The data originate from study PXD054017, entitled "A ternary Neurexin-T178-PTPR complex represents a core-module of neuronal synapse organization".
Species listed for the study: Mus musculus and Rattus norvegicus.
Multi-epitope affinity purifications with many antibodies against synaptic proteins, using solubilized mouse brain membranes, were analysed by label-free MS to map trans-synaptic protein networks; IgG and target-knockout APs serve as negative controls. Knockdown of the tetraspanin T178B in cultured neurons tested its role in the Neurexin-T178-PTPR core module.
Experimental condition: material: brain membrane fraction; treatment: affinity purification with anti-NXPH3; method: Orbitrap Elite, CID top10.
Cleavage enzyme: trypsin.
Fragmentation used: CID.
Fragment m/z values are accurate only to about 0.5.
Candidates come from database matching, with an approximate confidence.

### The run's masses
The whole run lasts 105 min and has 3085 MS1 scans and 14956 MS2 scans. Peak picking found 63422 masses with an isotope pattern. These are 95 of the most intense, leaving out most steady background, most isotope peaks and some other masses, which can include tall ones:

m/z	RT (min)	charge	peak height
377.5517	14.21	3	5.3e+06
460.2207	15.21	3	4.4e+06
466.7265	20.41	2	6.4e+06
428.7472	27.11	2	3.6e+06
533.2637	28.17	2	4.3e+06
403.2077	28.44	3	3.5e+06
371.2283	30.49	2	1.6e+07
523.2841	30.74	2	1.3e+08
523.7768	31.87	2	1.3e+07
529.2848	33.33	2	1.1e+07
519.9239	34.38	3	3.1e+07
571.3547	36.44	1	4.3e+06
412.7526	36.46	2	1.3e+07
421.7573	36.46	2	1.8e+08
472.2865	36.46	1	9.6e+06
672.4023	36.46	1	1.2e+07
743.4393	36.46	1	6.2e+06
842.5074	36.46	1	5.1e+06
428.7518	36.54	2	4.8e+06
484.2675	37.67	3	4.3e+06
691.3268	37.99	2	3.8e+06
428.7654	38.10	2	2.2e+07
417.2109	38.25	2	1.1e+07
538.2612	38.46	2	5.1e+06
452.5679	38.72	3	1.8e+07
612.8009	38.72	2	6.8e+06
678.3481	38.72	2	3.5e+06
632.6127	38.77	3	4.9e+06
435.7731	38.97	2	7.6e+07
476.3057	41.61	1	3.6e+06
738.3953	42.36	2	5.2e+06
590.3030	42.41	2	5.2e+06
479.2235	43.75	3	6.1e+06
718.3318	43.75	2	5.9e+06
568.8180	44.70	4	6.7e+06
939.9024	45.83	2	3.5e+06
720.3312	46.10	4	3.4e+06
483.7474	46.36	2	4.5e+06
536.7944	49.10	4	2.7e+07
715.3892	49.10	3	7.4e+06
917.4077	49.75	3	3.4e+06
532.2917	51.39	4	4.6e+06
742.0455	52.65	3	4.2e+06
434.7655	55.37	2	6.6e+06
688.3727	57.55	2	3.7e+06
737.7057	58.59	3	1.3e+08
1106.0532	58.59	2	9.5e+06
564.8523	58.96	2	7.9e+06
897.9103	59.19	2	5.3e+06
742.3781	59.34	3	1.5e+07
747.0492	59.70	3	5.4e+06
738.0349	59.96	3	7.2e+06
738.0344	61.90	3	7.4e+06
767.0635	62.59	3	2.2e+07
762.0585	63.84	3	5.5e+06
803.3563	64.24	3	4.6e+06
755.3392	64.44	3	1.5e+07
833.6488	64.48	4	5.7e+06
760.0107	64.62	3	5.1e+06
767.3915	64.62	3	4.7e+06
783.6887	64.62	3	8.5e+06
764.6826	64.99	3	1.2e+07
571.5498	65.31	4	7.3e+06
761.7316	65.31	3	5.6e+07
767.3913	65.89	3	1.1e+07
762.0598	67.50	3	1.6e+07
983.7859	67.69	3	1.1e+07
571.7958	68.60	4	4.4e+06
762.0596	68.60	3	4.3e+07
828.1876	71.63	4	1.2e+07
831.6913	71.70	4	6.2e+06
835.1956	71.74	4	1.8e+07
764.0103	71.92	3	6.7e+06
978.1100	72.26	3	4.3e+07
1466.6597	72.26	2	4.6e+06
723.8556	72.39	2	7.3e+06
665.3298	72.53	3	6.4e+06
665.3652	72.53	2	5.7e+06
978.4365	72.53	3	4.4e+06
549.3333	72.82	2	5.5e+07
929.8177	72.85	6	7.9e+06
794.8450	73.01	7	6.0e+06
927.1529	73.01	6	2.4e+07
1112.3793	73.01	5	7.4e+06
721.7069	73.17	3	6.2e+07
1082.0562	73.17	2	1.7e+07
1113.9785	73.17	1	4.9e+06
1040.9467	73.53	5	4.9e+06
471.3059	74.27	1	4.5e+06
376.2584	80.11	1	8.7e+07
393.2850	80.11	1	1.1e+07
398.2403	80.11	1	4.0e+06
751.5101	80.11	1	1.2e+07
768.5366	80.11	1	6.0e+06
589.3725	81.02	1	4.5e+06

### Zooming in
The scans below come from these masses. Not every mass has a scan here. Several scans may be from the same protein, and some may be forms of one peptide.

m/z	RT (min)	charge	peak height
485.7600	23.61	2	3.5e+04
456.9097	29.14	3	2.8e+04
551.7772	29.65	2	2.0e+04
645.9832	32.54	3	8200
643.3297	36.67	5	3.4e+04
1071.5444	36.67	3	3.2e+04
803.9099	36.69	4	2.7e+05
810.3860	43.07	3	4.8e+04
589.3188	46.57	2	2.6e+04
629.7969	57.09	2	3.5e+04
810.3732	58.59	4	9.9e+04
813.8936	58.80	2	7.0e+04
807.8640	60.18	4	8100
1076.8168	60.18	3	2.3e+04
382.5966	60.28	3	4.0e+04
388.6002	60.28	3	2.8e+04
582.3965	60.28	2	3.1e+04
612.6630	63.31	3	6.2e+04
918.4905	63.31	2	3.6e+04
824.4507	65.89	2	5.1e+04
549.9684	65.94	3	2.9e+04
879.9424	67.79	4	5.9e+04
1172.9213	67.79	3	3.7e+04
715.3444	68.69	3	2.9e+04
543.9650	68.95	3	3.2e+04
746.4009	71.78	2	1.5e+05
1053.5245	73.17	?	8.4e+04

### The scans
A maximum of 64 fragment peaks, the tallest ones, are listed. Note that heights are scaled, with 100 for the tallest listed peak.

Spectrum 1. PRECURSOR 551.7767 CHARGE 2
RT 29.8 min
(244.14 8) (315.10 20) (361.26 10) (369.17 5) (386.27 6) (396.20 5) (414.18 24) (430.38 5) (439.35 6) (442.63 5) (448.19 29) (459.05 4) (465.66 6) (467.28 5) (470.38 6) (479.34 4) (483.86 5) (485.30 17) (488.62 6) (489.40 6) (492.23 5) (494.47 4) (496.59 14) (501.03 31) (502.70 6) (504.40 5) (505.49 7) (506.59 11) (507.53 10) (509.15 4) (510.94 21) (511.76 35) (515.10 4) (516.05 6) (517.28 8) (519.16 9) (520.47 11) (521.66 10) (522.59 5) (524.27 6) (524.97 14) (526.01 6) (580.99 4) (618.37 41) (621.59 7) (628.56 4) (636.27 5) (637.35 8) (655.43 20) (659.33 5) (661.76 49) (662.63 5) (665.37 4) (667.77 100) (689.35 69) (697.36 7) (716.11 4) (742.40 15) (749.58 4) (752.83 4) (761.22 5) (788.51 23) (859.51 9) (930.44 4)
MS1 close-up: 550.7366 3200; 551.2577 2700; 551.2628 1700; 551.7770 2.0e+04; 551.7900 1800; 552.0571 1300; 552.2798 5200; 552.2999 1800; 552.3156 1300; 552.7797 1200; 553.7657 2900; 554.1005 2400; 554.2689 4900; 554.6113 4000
What each peak is: 244.14 = b3, 315.10 = b4, 361.26 = y3, 386.27 = a5, 396.20 = b5-H2O, 414.18 = b5, 448.19 = y4, 467.28 = b6-H2O, 485.30 = b6, 618.37 = y6, 637.35 = b8-H2O, 655.43 = b8, 689.35 = y7, 742.40 = b9, 788.51 = y8, 859.51 = y9
Sequence: DGAAVAAVSADR (99%)
Source protein: Gap junction gamma-2 protein (Gjc2, Q8BQU6)

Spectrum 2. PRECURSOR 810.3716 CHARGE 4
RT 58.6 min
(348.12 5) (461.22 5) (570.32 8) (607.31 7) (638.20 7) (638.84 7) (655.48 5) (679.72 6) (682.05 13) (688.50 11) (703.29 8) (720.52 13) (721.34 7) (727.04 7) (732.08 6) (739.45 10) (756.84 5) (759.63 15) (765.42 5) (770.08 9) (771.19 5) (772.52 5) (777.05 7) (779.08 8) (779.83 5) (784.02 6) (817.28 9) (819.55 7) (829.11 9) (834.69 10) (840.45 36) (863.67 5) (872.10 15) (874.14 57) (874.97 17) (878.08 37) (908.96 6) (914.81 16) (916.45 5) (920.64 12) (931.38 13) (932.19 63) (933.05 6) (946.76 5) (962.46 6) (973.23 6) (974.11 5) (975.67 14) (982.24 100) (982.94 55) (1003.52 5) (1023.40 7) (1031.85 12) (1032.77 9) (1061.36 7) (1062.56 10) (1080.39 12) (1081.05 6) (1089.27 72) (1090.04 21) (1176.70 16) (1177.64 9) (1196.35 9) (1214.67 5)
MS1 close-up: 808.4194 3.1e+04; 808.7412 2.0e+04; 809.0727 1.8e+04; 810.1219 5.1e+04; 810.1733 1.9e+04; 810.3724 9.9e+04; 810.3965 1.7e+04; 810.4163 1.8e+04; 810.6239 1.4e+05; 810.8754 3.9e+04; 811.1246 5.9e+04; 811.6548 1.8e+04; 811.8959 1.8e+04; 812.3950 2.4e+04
What each peak is: 461.22 = b4-H2O, 720.52 = b6, 721.34 = b6 iso1, 739.45 = y6, 759.63 = y20 3+, 840.45 = y22 3+, 872.10 = b16-H2O 2+ or y23-H2O 3+, 874.14 = y15 2+, 878.08 = y23 3+, 920.64 = y24 3+, 931.38 = y16 2+, 982.24 = y17 2+, 1031.85 = y18 2+, 1089.27 = y19 2+, 1176.70 = b10, 1177.64 = b10 iso1
Sequence: DYSLQIQNVDVTDDGPYTC[Carbamidomethyl]SVQTQHTPR picked at isotope +1 (35%); DYSLQIQNVDVTDDGPYTC[Carbamidomethyl]SVQ[Deamidated]TQHTPR (25%); DYSLQIQNVDVTDDGPYTC[Carbamidomethyl]SVQTQ[Deamidated]HTPR (10%); DYSLQIQN[Deamidated]VDVTDDGPYTC[Carbamidomethyl]SVQTQHTPR (5%)
Source protein: Neuronal growth regulator 1 (Negr1, Q80Z24), if the peptide is right

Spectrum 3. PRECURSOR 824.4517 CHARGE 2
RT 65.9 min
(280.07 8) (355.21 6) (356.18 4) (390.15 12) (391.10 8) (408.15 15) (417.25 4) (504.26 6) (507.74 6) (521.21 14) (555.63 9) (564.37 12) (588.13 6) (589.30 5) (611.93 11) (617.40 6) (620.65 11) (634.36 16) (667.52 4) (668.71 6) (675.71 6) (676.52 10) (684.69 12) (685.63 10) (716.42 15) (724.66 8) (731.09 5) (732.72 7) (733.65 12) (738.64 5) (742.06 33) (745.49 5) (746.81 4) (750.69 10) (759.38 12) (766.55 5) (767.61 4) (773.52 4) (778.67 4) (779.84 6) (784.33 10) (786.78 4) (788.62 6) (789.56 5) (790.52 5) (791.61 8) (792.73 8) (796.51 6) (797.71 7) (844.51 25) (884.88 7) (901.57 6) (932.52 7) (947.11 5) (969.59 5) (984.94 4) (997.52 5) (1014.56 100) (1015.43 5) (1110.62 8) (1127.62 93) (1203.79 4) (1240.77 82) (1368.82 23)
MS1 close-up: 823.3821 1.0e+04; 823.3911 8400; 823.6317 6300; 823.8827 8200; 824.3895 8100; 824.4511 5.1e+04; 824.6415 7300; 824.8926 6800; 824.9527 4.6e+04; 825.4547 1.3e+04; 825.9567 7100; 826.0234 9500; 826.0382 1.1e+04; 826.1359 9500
What each peak is: 280.07 = y2, 390.15 = y3-H2O, 408.15 = y3, 417.25 = b3, 504.26 = y4-NH3, 521.21 = y4, 564.37 = b10 2+, 617.40 = y5-NH3, 634.36 = y5, 716.42 = b6, 742.06 = b13 2+, 844.51 = b7, 901.57 = b8, 932.52 = y8, 997.52 = b9-NH3, 1014.56 = b9, 1015.43 = b9 iso1, 1110.62 = b10-NH3, 1127.62 = b10, 1240.77 = b11, 1368.82 = b12
Sequence: RLFNGQQGIIIQNF (99%)
Source protein: Neuronal growth regulator 1 (Negr1, Q80Z24)

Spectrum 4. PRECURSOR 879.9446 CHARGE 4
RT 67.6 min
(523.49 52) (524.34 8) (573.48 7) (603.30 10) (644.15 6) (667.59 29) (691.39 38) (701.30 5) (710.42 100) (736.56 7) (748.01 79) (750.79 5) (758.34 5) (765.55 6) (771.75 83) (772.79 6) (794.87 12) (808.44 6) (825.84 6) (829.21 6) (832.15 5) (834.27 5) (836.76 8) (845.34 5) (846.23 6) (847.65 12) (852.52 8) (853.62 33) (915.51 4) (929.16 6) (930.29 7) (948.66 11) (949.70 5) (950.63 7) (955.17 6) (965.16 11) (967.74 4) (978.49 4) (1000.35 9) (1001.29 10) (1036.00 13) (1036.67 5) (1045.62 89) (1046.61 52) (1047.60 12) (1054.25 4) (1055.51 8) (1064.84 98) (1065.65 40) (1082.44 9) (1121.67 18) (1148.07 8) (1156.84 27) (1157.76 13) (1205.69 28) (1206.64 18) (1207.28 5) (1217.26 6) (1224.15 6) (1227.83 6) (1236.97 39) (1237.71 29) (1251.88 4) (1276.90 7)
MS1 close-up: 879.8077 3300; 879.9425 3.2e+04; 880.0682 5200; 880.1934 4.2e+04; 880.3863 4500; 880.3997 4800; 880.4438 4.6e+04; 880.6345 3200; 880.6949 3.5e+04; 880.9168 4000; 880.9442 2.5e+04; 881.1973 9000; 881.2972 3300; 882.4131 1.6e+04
What each peak is: 523.49 = y9 2+, 573.48 = y5, 603.30 = y10 2+, 948.66 = y8, 949.70 = y8 iso1, 965.16 = b21 2+, 1000.35 = b22 2+, 1036.00 = b23 2+, 1045.62 = y9, 1046.61 = y9 iso1, 1064.84 = b24 2+, 1156.84 = b26 2+, 1205.69 = y10, 1206.64 = y10 iso1, 1236.97 = b27 2+
Sequence: GASAAGPGPTPRPPPC[Carbamidomethyl]AFPAAAAGLAC[Carbamidomethyl]PPDYSLVVR (90%)
Source protein: Gap junction gamma-2 protein (Gjc2, Q8BQU6)

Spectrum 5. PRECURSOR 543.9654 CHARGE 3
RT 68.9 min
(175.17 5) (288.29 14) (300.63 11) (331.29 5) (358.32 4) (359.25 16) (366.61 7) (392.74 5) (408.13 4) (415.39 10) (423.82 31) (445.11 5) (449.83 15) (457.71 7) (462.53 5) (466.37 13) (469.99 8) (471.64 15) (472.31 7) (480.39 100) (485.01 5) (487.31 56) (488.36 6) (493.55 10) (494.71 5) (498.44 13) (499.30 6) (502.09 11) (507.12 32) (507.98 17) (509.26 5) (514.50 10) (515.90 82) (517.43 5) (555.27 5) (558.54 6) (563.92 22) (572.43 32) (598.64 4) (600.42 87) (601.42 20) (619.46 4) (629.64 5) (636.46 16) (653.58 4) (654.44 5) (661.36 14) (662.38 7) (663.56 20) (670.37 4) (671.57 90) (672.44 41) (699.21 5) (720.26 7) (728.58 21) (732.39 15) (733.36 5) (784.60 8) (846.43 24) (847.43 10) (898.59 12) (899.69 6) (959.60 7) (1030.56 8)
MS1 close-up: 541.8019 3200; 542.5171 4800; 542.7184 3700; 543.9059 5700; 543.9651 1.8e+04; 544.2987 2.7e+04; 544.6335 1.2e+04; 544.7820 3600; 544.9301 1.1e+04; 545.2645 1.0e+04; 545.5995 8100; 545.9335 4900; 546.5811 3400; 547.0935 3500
What each peak is: 175.17 = y1, 288.29 = y2, 331.29 = b6 2+, 359.25 = y3, 392.74 = y7 2+, 423.82 = b8 2+, 449.83 = y8 2+, 480.39 = b9 2+, 487.31 = y4, 488.36 = y4 iso1, 515.90 = b10 2+, 572.43 = b11 2+, 600.42 = y5, 601.42 = y5 iso1, 636.46 = b12 2+, 661.36 = b6, 662.38 = b6 iso1, 671.57 = y6, 672.44 = y6 iso1, 728.58 = b14 2+, 732.39 = b7, 733.36 = b7 iso1, 784.60 = y7, 846.43 = b8, 847.43 = b8 iso1, 898.59 = y8, 899.69 = y8 iso1, 959.60 = b9, 1030.56 = b10
Sequence: AHD[Dehydrated]QNLANLALQALR (80%)
Source protein: Gap junction gamma-2 protein (Gjc2, Q8BQU6), if the peptide is right

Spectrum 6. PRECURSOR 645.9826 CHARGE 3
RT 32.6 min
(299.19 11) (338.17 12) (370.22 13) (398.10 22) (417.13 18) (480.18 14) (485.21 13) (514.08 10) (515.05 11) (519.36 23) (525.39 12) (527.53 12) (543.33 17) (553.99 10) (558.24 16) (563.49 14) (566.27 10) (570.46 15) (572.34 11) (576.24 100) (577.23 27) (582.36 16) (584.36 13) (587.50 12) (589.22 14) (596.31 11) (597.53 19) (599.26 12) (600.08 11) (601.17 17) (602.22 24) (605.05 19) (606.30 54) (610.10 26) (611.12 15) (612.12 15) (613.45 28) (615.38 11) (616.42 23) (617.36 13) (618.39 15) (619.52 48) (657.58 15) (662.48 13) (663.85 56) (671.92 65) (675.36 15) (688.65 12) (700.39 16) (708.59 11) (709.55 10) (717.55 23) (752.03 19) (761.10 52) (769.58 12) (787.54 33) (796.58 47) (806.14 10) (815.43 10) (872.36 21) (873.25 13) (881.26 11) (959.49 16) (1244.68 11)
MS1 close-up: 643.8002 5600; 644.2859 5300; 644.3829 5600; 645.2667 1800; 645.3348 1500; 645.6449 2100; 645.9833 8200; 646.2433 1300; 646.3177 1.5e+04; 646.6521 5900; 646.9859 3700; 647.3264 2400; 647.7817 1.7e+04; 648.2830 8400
What each peak is: 398.10 = b5, 480.18 = b12 2+, 485.21 = b6, 519.36 = y4, 576.24 = y5, 577.23 = y5 iso1, 671.92 = b17-H2O 2+, 675.36 = y6, 700.39 = b9, 761.10 = y17-H2O 2+, 787.54 = b10, 796.58 = y18-H2O 2+, 815.43 = y8-H2O, 872.36 = y9-H2O or b21-H2O 2+, 959.49 = b12 or y10-H2O
Sequence: VGGLASGTGSATSGGTVGEQSR (90%)
Source protein: Gap junction gamma-2 protein (Gjc2, Q8BQU6)

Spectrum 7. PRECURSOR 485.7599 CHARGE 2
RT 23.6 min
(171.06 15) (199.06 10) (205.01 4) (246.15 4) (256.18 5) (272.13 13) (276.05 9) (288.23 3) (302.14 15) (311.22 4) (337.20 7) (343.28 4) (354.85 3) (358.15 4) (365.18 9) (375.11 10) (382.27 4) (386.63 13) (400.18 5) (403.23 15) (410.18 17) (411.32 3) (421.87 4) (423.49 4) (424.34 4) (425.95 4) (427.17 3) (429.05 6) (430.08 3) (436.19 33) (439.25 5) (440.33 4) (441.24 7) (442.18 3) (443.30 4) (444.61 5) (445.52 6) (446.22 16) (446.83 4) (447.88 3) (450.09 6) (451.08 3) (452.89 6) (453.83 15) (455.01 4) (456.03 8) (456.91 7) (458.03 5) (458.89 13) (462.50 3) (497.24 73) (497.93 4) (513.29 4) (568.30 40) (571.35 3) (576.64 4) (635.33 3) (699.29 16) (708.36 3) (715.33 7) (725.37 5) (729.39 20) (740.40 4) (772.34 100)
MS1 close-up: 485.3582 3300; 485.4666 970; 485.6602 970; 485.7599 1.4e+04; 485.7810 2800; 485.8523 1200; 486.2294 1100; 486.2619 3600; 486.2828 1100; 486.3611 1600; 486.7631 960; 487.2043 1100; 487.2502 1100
What each peak is: 171.06 = a2, 199.06 = b2, 256.18 = b3, 272.13 = y2, 343.28 = y3, 375.11 = a4, 386.63 = y8 2+, 400.18 = y4, 403.23 = b4, 436.19 = y9 2+, 446.22 = a5, 497.24 = y5, 568.30 = y6, 571.35 = b6, 699.29 = b8, 715.33 = y7, 772.34 = y8
Sequence: VVGM[Oxidation]APGAPR (99%)
Source protein: Tsc22 domain family, member 4 (Tsc22d4, D3YZZ4)

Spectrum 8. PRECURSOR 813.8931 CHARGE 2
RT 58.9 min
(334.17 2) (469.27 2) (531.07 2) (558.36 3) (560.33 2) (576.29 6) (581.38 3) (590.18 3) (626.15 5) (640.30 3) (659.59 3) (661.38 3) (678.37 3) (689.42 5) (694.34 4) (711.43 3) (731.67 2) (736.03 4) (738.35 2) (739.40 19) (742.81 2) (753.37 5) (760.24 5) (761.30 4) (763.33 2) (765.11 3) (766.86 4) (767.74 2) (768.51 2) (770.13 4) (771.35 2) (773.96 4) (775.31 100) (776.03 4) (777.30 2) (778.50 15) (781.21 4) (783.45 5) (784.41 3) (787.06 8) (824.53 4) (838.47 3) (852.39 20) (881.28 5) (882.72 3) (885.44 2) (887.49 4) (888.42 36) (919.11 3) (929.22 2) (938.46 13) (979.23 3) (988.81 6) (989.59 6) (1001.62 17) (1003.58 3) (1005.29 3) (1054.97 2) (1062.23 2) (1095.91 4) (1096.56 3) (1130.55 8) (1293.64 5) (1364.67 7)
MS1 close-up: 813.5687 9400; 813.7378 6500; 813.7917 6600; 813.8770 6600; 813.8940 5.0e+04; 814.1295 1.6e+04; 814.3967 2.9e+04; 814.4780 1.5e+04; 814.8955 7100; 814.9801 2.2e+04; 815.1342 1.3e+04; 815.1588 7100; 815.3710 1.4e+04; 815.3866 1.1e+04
What each peak is: 334.17 = b3, 469.27 = a4, 678.37 = y5, 739.40 = b6, 775.31 = y6, 852.39 = b7, 888.42 = y7, 1001.62 = y8, 1130.55 = y9, 1293.64 = y10, 1364.67 = y11
Sequence: YVAYEILPC[Carbamidomethyl]EVDR (99%)
Source protein: Rhomboid-related protein 1 (Rhbdl1, Q8VC82)

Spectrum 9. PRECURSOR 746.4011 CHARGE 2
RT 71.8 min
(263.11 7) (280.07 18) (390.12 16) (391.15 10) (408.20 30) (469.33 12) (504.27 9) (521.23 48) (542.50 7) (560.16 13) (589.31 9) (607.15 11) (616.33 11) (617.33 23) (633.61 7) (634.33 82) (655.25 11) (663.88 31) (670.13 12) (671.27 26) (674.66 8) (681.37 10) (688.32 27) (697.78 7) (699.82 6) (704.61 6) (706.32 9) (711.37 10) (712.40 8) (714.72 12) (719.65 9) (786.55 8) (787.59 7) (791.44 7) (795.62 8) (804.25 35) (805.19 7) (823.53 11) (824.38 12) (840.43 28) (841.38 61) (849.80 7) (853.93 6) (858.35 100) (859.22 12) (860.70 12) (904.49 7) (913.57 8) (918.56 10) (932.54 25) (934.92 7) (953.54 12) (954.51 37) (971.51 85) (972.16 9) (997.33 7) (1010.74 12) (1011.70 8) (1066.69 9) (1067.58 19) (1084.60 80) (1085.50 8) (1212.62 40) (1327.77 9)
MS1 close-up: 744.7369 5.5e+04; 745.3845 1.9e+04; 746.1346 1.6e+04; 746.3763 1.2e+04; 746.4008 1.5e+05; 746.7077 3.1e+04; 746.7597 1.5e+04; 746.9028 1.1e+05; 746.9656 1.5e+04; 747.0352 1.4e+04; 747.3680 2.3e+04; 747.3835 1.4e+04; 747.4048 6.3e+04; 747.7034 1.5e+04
Relative to scan 3, the neutral mass is about 156.10 Da lighter. Shared peaks include that scan's y2, y3, y4, y5 and y8. Moved by the same mass: that scan's b6 to 560.16 (b5 here), b7 to 688.32 (b6 here), b9 to 858.35 (b8 here), b10 to 971.51 (b9 here), b11 to 1084.60 (b10 here).
What each peak is: 263.11 = y2-NH3, 280.07 = y2, 390.12 = y3-H2O, 408.20 = y3, 504.27 = y4-NH3, 521.23 = y4, 560.16 = b5, 616.33 = y5-H2O, 617.33 = y5-NH3, 634.33 = y5, 671.27 = b6-NH3, 688.32 = b6, 804.25 = y7, 805.19 = y7 iso1, 840.43 = b8-H2O, 841.38 = b8-NH3, 858.35 = b8, 859.22 = b8 iso1, 932.54 = y8, 953.54 = b9-H2O, 954.51 = b9-NH3, 971.51 = b9, 1067.58 = b10-NH3, 1084.60 = b10, 1085.50 = b10 iso1, 1212.62 = b11
Sequence: LFNGQQGIIIQNF (99%)
Source protein: Neuronal growth regulator 1 (Negr1, Q80Z24)

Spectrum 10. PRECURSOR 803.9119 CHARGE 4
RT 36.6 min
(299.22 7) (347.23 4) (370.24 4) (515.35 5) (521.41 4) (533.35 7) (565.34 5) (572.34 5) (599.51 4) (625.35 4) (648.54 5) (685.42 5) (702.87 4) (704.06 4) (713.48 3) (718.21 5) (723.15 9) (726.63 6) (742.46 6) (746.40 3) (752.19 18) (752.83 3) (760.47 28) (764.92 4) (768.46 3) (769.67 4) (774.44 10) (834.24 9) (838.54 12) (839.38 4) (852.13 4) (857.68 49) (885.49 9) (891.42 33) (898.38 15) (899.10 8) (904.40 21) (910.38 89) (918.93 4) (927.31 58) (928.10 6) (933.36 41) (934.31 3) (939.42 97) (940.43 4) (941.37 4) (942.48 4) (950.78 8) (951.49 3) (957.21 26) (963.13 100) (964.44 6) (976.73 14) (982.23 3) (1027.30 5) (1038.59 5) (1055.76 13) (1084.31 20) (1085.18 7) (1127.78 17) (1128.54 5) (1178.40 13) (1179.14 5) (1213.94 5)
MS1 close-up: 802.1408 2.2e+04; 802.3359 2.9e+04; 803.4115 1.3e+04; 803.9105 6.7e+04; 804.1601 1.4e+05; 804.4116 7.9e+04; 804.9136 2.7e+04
What each peak is: 572.34 = y5, 625.35 = b8-H2O, 685.42 = y6, 723.15 = y21 3+, 752.19 = y22 3+, 834.24 = y15 2+, 857.68 = y26 3+, 891.42 = y27 3+, 898.38 = y16 2+, 910.38 = y28 3+, 927.31 = y17 2+, 933.36 = y29-H2O 3+, 939.42 = y29 3+, 963.13 = y30 3+, 976.73 = y18 2+, 1055.76 = y20 2+, 1084.31 = y21 2+, 1127.78 = y22 2+, 1178.40 = y23 2+
Sequence: VGGLASGTGSATSGGTVGEQSRPGAQEQLATKPR (99%)
Source protein: Gap junction gamma-2 protein (Gjc2, Q8BQU6)

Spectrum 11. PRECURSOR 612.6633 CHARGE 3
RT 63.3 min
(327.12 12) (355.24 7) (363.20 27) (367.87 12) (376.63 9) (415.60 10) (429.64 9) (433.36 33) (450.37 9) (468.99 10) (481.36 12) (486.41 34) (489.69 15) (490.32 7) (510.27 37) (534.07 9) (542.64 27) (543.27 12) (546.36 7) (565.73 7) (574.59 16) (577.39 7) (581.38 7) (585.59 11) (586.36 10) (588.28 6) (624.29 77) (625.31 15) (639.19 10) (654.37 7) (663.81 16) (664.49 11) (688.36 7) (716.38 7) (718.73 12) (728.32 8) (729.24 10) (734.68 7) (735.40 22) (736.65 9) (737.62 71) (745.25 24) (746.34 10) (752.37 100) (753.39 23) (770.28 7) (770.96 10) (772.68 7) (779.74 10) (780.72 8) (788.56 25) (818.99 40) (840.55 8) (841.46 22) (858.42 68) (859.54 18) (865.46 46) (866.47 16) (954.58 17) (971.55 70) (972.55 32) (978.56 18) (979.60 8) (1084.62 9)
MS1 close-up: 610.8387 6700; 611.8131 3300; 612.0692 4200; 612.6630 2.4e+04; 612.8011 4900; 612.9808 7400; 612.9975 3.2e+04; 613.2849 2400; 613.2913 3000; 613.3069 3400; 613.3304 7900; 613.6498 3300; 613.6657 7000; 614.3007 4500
Compared with scan 9, this peptide measures about 344.18 Da heavier. Shared peaks include scan 9's b6, b8, b9 and b10. Moved by the same mass: that scan's y2 to 624.29 (y5 here), y3 to 752.37 (y6 here), y4 to 865.46 (y7 here), y5 to 978.56 (y8 here).
What each peak is: 363.20 = y3, 429.64 = b8 2+, 433.36 = y7 2+, 486.41 = b9 2+, 489.69 = y8 2+, 510.27 = y4, 543.27 = b5-NH3 or b10 2+, 546.36 = y9 2+, 565.73 = y10-H2O 2+, 624.29 = y5, 625.31 = y5 iso1, 639.19 = y11 2+, 663.81 = b12 2+, 688.36 = b6, 737.62 = b13 2+, 745.25 = b7, 746.34 = b7 iso1, 752.37 = y6, 753.39 = y6 iso1, 788.56 = y14 2+, 858.42 = b8, 859.54 = b8 iso1, 865.46 = y7, 866.47 = y7 iso1, 971.55 = b9, 972.55 = b9 iso1, 978.56 = y8, 979.60 = y8 iso1, 1084.62 = b10
Sequence: LFNGQQGIIIQNFSTR (99%)
Source protein: Neuronal growth regulator 1 (Negr1, Q80Z24)

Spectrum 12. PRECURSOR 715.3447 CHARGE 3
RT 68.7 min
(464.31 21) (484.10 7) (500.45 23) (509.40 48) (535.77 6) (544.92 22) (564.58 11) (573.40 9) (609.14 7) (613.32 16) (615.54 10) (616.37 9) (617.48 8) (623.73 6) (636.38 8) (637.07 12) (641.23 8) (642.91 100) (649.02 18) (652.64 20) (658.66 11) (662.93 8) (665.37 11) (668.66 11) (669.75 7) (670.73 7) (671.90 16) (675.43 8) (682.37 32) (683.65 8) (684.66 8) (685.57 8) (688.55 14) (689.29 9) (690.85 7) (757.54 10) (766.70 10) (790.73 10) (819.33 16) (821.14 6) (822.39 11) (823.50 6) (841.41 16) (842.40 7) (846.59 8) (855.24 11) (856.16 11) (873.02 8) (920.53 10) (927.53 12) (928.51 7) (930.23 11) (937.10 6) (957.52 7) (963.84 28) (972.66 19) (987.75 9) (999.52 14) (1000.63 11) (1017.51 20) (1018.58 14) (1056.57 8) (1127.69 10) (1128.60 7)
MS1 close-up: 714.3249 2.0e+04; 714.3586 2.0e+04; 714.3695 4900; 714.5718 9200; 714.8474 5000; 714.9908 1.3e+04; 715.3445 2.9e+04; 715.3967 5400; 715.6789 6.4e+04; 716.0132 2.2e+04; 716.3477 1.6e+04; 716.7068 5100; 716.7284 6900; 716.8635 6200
What each peak is: 509.40 = y9 2+, 535.77 = y10-H2O 2+, 544.92 = y10 2+, 564.58 = b10 2+, 573.40 = y5, 613.32 = b5, 652.64 = y12 2+, 766.70 = y14 2+, 819.33 = y7, 841.41 = b7, 842.40 = b7 iso1, 920.53 = y8, 972.66 = y17 2+, 999.52 = b18 2+ or y9-H2O, 1017.51 = y9, 1018.58 = y9 iso1, 1056.57 = b9
Sequence: LSPWEDLSQAPTMDSPLEK (99%)
Source protein: Isoform 2 of Phospholipid phosphatase-related protein type 2 (Plppr2, Q8VCY8-2) (or a close relative)

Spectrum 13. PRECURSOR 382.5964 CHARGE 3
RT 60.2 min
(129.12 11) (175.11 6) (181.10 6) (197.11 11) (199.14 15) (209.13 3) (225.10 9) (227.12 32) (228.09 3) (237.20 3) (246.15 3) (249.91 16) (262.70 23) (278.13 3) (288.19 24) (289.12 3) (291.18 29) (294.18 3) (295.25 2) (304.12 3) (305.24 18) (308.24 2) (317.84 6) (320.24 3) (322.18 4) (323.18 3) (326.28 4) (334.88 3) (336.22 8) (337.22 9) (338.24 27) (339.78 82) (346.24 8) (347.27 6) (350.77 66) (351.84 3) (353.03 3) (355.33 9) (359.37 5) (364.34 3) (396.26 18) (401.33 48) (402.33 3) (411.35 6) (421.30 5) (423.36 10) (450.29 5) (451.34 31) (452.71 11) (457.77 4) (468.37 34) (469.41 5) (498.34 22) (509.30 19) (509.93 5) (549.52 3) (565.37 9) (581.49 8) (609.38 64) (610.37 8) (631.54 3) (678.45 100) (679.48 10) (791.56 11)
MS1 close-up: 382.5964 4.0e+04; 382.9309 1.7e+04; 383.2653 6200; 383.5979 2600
What each peak is: 175.11 = y1, 225.10 = b2-NH3, 249.91 = y4 2+, 288.19 = y2, 291.18 = y5 2+, 337.22 = b3-H2O, 338.24 = b3-NH3, 339.78 = y6 2+, 355.33 = b3, 396.26 = y7 2+, 401.33 = y3, 402.33 = y3 iso1, 451.34 = b4-NH3, 452.71 = y8 2+, 468.37 = b4, 469.41 = b4 iso1, 498.34 = y4, 509.30 = y9 2+, 565.37 = b5, 581.49 = y5, 678.45 = y6, 679.48 = y6 iso1, 791.56 = y7
Sequence: KLLLPT[Dehydrated]PLLR (90%)
Source protein: Isoform 2 of Phospholipid phosphatase-related protein type 2 (Plppr2, Q8VCY8-2) (or a close relative)

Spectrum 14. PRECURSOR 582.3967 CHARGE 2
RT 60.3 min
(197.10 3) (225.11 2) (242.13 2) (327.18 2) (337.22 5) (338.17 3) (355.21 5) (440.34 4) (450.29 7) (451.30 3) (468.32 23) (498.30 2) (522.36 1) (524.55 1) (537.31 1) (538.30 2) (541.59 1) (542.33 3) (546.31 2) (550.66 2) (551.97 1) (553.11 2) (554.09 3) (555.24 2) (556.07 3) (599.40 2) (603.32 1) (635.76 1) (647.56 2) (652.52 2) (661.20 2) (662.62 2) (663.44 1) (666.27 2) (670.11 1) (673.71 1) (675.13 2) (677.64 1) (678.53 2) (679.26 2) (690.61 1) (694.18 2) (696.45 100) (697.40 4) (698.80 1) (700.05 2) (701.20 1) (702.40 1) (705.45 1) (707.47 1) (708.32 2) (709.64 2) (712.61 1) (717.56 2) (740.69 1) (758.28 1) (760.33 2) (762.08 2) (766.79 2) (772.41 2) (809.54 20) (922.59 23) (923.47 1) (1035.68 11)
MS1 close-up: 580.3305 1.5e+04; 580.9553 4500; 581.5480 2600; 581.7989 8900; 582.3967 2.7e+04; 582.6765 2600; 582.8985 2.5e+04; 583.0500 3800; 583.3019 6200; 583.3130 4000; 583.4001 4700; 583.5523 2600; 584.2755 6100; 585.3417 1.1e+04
Against scan 13, this peptide measures about 18.01 Da heavier. The peaks in common include that scan's b3 and b4. Moved by the same mass: scan 13's y6 to 696.45, y7 to 809.54.
What each peak is: 242.13 = b2, 337.22 = b3-H2O, 355.21 = b3, 440.34 = a4, 450.29 = b4-H2O, 468.32 = b4, 678.53 = y6-H2O, 696.45 = y6, 697.40 = y6 iso1, 809.54 = y7, 922.59 = y8, 923.47 = y8 iso1, 1035.68 = y9
Sequence: KLLLPTPLLR (99%)
Source protein: Isoform 2 of Phospholipid phosphatase-related protein type 2 (Plppr2, Q8VCY8-2) (or a close relative)

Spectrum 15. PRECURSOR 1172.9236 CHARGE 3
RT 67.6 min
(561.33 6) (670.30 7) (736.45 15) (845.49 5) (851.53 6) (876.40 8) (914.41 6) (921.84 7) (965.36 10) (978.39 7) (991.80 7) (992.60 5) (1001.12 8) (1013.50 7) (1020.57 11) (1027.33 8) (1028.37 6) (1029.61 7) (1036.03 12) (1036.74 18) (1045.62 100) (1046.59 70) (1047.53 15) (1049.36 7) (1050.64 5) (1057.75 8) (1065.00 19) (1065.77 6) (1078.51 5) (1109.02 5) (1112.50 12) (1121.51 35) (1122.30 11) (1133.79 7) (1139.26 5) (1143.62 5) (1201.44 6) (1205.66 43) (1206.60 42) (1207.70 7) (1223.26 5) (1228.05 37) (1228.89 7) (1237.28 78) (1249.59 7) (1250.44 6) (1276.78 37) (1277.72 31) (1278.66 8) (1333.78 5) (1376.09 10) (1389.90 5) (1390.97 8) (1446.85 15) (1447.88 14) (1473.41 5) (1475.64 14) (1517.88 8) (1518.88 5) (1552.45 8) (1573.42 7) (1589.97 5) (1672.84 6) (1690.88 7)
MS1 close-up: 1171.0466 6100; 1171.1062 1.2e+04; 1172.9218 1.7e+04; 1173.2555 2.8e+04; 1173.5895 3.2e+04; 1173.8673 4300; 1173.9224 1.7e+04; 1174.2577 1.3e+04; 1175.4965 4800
Same neutral mass as scan 4, at another charge and at about the same time. Shared peaks include scan 4's b21 2+, b23 2+, b24 2+, y9 and y10.
What each peak is: 736.45 = y6, 845.49 = b18 2+, 851.53 = y7, 965.36 = b21 2+, 1020.57 = b12, 1036.03 = b23 2+, 1045.62 = y9, 1046.59 = y9 iso1, 1065.00 = b24 2+, 1112.50 = b25-H2O 2+ or b25-NH3 2+, 1121.51 = b25 2+, 1205.66 = y10, 1276.78 = y11, 1277.72 = y11 iso1, 1333.78 = b29 2+, 1376.09 = y26 2+, 1389.90 = y12, 1390.97 = b30 2+, 1446.85 = y13, 1447.88 = y13 iso1, 1517.88 = y14, 1518.88 = y14 iso1, 1672.84 = b18-NH3
Sequence: GASAAGPGPTPRPPPC[Carbamidomethyl]AFPAAAAGLAC[Carbamidomethyl]PPDYSLVVR (90%)
Source protein: Gap junction gamma-2 protein (Gjc2, Q8BQU6)

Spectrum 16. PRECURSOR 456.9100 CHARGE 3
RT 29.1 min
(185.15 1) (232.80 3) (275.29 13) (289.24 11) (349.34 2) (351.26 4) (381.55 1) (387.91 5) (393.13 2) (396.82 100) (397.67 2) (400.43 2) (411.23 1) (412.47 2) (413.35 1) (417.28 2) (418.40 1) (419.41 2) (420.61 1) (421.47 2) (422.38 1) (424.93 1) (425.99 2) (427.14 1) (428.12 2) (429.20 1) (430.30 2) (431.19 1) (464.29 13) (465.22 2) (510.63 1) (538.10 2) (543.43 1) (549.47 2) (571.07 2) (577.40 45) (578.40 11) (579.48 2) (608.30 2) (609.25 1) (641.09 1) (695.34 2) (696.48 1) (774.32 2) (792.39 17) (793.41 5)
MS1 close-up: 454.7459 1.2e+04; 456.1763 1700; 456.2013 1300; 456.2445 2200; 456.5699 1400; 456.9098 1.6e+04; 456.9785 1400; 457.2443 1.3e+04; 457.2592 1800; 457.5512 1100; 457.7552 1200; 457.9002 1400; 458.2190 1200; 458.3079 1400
What each peak is: 232.80 = b4 2+, 289.24 = b5 2+, 349.34 = y3, 351.26 = b3, 387.91 = y7-H2O 2+, 396.82 = y7 2+, 430.30 = y4-H2O, 464.29 = b4, 465.22 = b4 iso1, 577.40 = b5, 608.30 = y5, 609.25 = y5 iso1, 695.34 = y6, 696.48 = y6 iso1, 792.39 = y7, 793.41 = y7 iso1
Sequence: RGHLIPSC[Carbamidomethyl]VSSR (99%)
Source protein: Isoform 2 of Phospholipid phosphatase-related protein type 2 (Plppr2, Q8VCY8-2) (or a close relative)

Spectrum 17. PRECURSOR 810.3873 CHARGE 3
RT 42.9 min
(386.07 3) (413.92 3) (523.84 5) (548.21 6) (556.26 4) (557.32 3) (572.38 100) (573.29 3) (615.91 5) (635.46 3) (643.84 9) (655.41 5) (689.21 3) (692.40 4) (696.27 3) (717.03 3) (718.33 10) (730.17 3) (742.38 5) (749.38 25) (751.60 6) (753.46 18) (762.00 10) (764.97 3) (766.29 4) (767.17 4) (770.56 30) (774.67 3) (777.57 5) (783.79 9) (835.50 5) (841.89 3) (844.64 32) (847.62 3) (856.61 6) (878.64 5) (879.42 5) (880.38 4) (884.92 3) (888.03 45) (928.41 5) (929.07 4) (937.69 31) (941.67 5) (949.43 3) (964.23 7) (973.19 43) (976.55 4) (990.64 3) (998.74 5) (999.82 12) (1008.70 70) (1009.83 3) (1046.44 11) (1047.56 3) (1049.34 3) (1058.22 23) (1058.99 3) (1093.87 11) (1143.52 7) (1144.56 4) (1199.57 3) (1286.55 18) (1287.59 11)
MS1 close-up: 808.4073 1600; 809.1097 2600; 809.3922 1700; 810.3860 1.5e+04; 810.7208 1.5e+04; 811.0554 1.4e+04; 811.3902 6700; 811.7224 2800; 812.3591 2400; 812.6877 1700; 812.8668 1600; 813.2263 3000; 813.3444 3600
What each peak is: 548.21 = y5, 556.26 = b7, 572.38 = y11 2+, 615.91 = y12 2+, 643.84 = b14 2+, 655.41 = b8, 692.40 = b15 2+, 718.33 = y7, 844.64 = y16 2+, 884.92 = b19 2+, 888.03 = y17 2+, 928.41 = b11, 937.69 = y18 2+, 949.43 = y9, 973.19 = y19 2+, 1008.70 = y20 2+, 1046.44 = y10, 1047.56 = y10 iso1, 1058.22 = y21 2+, 1093.87 = y22 2+, 1143.52 = y11, 1144.56 = y11 iso1, 1199.57 = b13, 1286.55 = b14, 1287.59 = b14 iso1
Sequence: DGAAVAAVSADRDSPPC[Carbamidomethyl]AGLNATSR (99%)
Source protein: Gap junction gamma-2 protein (Gjc2, Q8BQU6)

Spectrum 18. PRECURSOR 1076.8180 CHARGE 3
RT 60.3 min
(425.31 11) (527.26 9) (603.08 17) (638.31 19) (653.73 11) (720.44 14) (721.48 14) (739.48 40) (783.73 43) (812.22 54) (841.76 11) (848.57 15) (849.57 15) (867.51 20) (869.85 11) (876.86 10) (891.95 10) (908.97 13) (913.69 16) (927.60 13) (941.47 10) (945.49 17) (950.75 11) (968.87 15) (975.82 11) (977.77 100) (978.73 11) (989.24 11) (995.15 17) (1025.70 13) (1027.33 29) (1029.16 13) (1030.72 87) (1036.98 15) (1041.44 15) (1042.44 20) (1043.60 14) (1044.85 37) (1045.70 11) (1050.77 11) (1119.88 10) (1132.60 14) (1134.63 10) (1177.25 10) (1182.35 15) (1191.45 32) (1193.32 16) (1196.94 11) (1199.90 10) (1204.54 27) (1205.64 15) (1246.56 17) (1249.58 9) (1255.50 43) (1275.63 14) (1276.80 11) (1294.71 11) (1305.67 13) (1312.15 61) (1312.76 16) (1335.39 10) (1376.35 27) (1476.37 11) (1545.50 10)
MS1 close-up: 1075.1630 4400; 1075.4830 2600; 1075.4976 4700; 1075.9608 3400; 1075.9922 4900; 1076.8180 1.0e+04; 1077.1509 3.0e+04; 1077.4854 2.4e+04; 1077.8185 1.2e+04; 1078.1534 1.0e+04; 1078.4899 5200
What each peak is: 527.26 = y9 2+, 603.08 = y10 2+, 638.31 = y5, 720.44 = b6, 739.48 = y6, 783.73 = y13 2+, 812.22 = y14 2+, 848.57 = b7, 867.51 = y7, 869.85 = y15 2+, 945.49 = b8-NH3, 977.77 = y17 2+, 1027.33 = y18 2+, 1191.45 = y21 2+, 1204.54 = y10, 1205.64 = y10 iso1, 1255.50 = y22 2+, 1275.63 = b11, 1276.80 = b11 iso1, 1305.67 = y11
Sequence: DYSLQIQNVDVTDDGPYTC[Trioxidation]SVQTQHTPR (90%)
Source protein: Neuronal growth regulator 1 (Negr1, Q80Z24)

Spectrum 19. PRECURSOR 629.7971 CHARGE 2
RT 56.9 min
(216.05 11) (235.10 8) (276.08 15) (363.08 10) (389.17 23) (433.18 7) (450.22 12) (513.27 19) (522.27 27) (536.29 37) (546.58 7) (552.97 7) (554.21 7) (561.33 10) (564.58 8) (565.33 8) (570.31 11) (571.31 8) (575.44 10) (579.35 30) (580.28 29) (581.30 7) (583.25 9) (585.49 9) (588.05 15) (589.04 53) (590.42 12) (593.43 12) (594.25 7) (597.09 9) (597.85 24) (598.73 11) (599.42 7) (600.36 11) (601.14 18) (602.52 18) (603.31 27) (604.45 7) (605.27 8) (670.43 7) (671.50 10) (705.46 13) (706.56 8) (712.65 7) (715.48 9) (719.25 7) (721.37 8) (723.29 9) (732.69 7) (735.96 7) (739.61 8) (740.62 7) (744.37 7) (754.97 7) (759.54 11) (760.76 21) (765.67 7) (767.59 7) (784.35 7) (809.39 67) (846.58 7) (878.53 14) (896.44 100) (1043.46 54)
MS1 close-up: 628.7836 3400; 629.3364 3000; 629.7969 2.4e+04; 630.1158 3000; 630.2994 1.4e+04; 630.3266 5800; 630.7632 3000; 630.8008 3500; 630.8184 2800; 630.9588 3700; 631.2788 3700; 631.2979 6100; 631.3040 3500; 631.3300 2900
What each peak is: 216.05 = b2, 276.08 = y2, 363.08 = b3, 389.17 = y3, 433.18 = b4-NH3, 450.22 = b4, 522.27 = y8 2+, 536.29 = y4, 579.35 = y9 2+, 605.27 = y5-H2O, 723.29 = b6, 809.39 = y6, 896.44 = y7, 1043.46 = y8
Sequence: TNM[Oxidation]SWSFLTR (99%)
Source protein: Gap junction gamma-2 protein (Gjc2, Q8BQU6)

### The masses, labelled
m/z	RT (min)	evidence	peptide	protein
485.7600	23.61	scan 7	VVGM[Oxidation]APGAPR	Tsc22d4
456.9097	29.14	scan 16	RGHLIPSC[Carbamidomethyl]VSSR	Plppr2 (or a close relative)
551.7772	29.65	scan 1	DGAAVAAVSADR	Gjc2
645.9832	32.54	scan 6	VGGLASGTGSATSGGTVGEQSR	Gjc2
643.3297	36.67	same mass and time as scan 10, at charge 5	VGGLASGTGSATSGGTVGEQSRPGAQEQLATKPR	Gjc2
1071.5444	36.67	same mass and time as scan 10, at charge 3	VGGLASGTGSATSGGTVGEQSRPGAQEQLATKPR	Gjc2
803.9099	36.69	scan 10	VGGLASGTGSATSGGTVGEQSRPGAQEQLATKPR	Gjc2
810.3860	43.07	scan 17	DGAAVAAVSADRDSPPC[Carbamidomethyl]AGLNATSR	Gjc2
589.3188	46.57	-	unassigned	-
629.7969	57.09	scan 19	TNM[Oxidation]SWSFLTR	Gjc2
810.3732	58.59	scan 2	DYSLQIQNVDVTDDGPYTC[Carbamidomethyl]SVQTQHTPR picked at isotope +1 (only a guess)	Negr1, if the peptide is right
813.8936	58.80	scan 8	YVAYEILPC[Carbamidomethyl]EVDR	Rhbdl1
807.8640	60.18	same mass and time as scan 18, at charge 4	DYSLQIQNVDVTDDGPYTC[Trioxidation]SVQTQHTPR	Negr1
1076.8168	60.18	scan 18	DYSLQIQNVDVTDDGPYTC[Trioxidation]SVQTQHTPR	Negr1
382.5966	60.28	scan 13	KLLLPT[Dehydrated]PLLR	Plppr2 (or a close relative)
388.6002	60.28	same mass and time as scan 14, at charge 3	KLLLPTPLLR	Plppr2 (or a close relative)
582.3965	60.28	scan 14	KLLLPTPLLR	Plppr2 (or a close relative)
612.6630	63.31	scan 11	LFNGQQGIIIQNFSTR	Negr1
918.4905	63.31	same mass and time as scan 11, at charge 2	LFNGQQGIIIQNFSTR	Negr1
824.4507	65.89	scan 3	RLFNGQQGIIIQNF	Negr1
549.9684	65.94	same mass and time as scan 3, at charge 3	RLFNGQQGIIIQNF	Negr1
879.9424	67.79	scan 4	GASAAGPGPTPRPPPC[Carbamidomethyl]AFPAAAAGLAC[Carbamidomethyl]PPDYSLVVR	Gjc2
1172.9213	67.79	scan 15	GASAAGPGPTPRPPPC[Carbamidomethyl]AFPAAAAGLAC[Carbamidomethyl]PPDYSLVVR	Gjc2
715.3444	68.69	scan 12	LSPWEDLSQAPTMDSPLEK	Plppr2 (or a close relative)
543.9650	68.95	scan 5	AHD[Dehydrated]QNLANLALQALR (uncertain)	Gjc2, if the peptide is right
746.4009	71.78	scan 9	LFNGQQGIIIQNF	Negr1
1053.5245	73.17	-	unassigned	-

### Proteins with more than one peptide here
- Scans 1, 4, 6, 10, 15, 17 and 19: 6 peptides of Gap junction gamma-2 protein (Gjc2, Q8BQU6). These scans cover residues 2-11, 302-337, 359-383 and 388-421 of its 440 residues. Scan 5 may belong here too.
- Scans 3, 9, 11 and 18: 4 peptides of Neuronal growth regulator 1 (Negr1, Q80Z24). These scans cover residues 94-121 and 257-273 of its 348 residues. Scan 2 may belong here too.
- Scans 12, 13, 14 and 16: 3 peptides of Isoform 2 of Phospholipid phosphatase-related protein type 2 (Plppr2, Q8VCY8-2). These scans cover residues 298-316, 346-357 and 413-422 of its 452 residues. Each could also come from a close relative.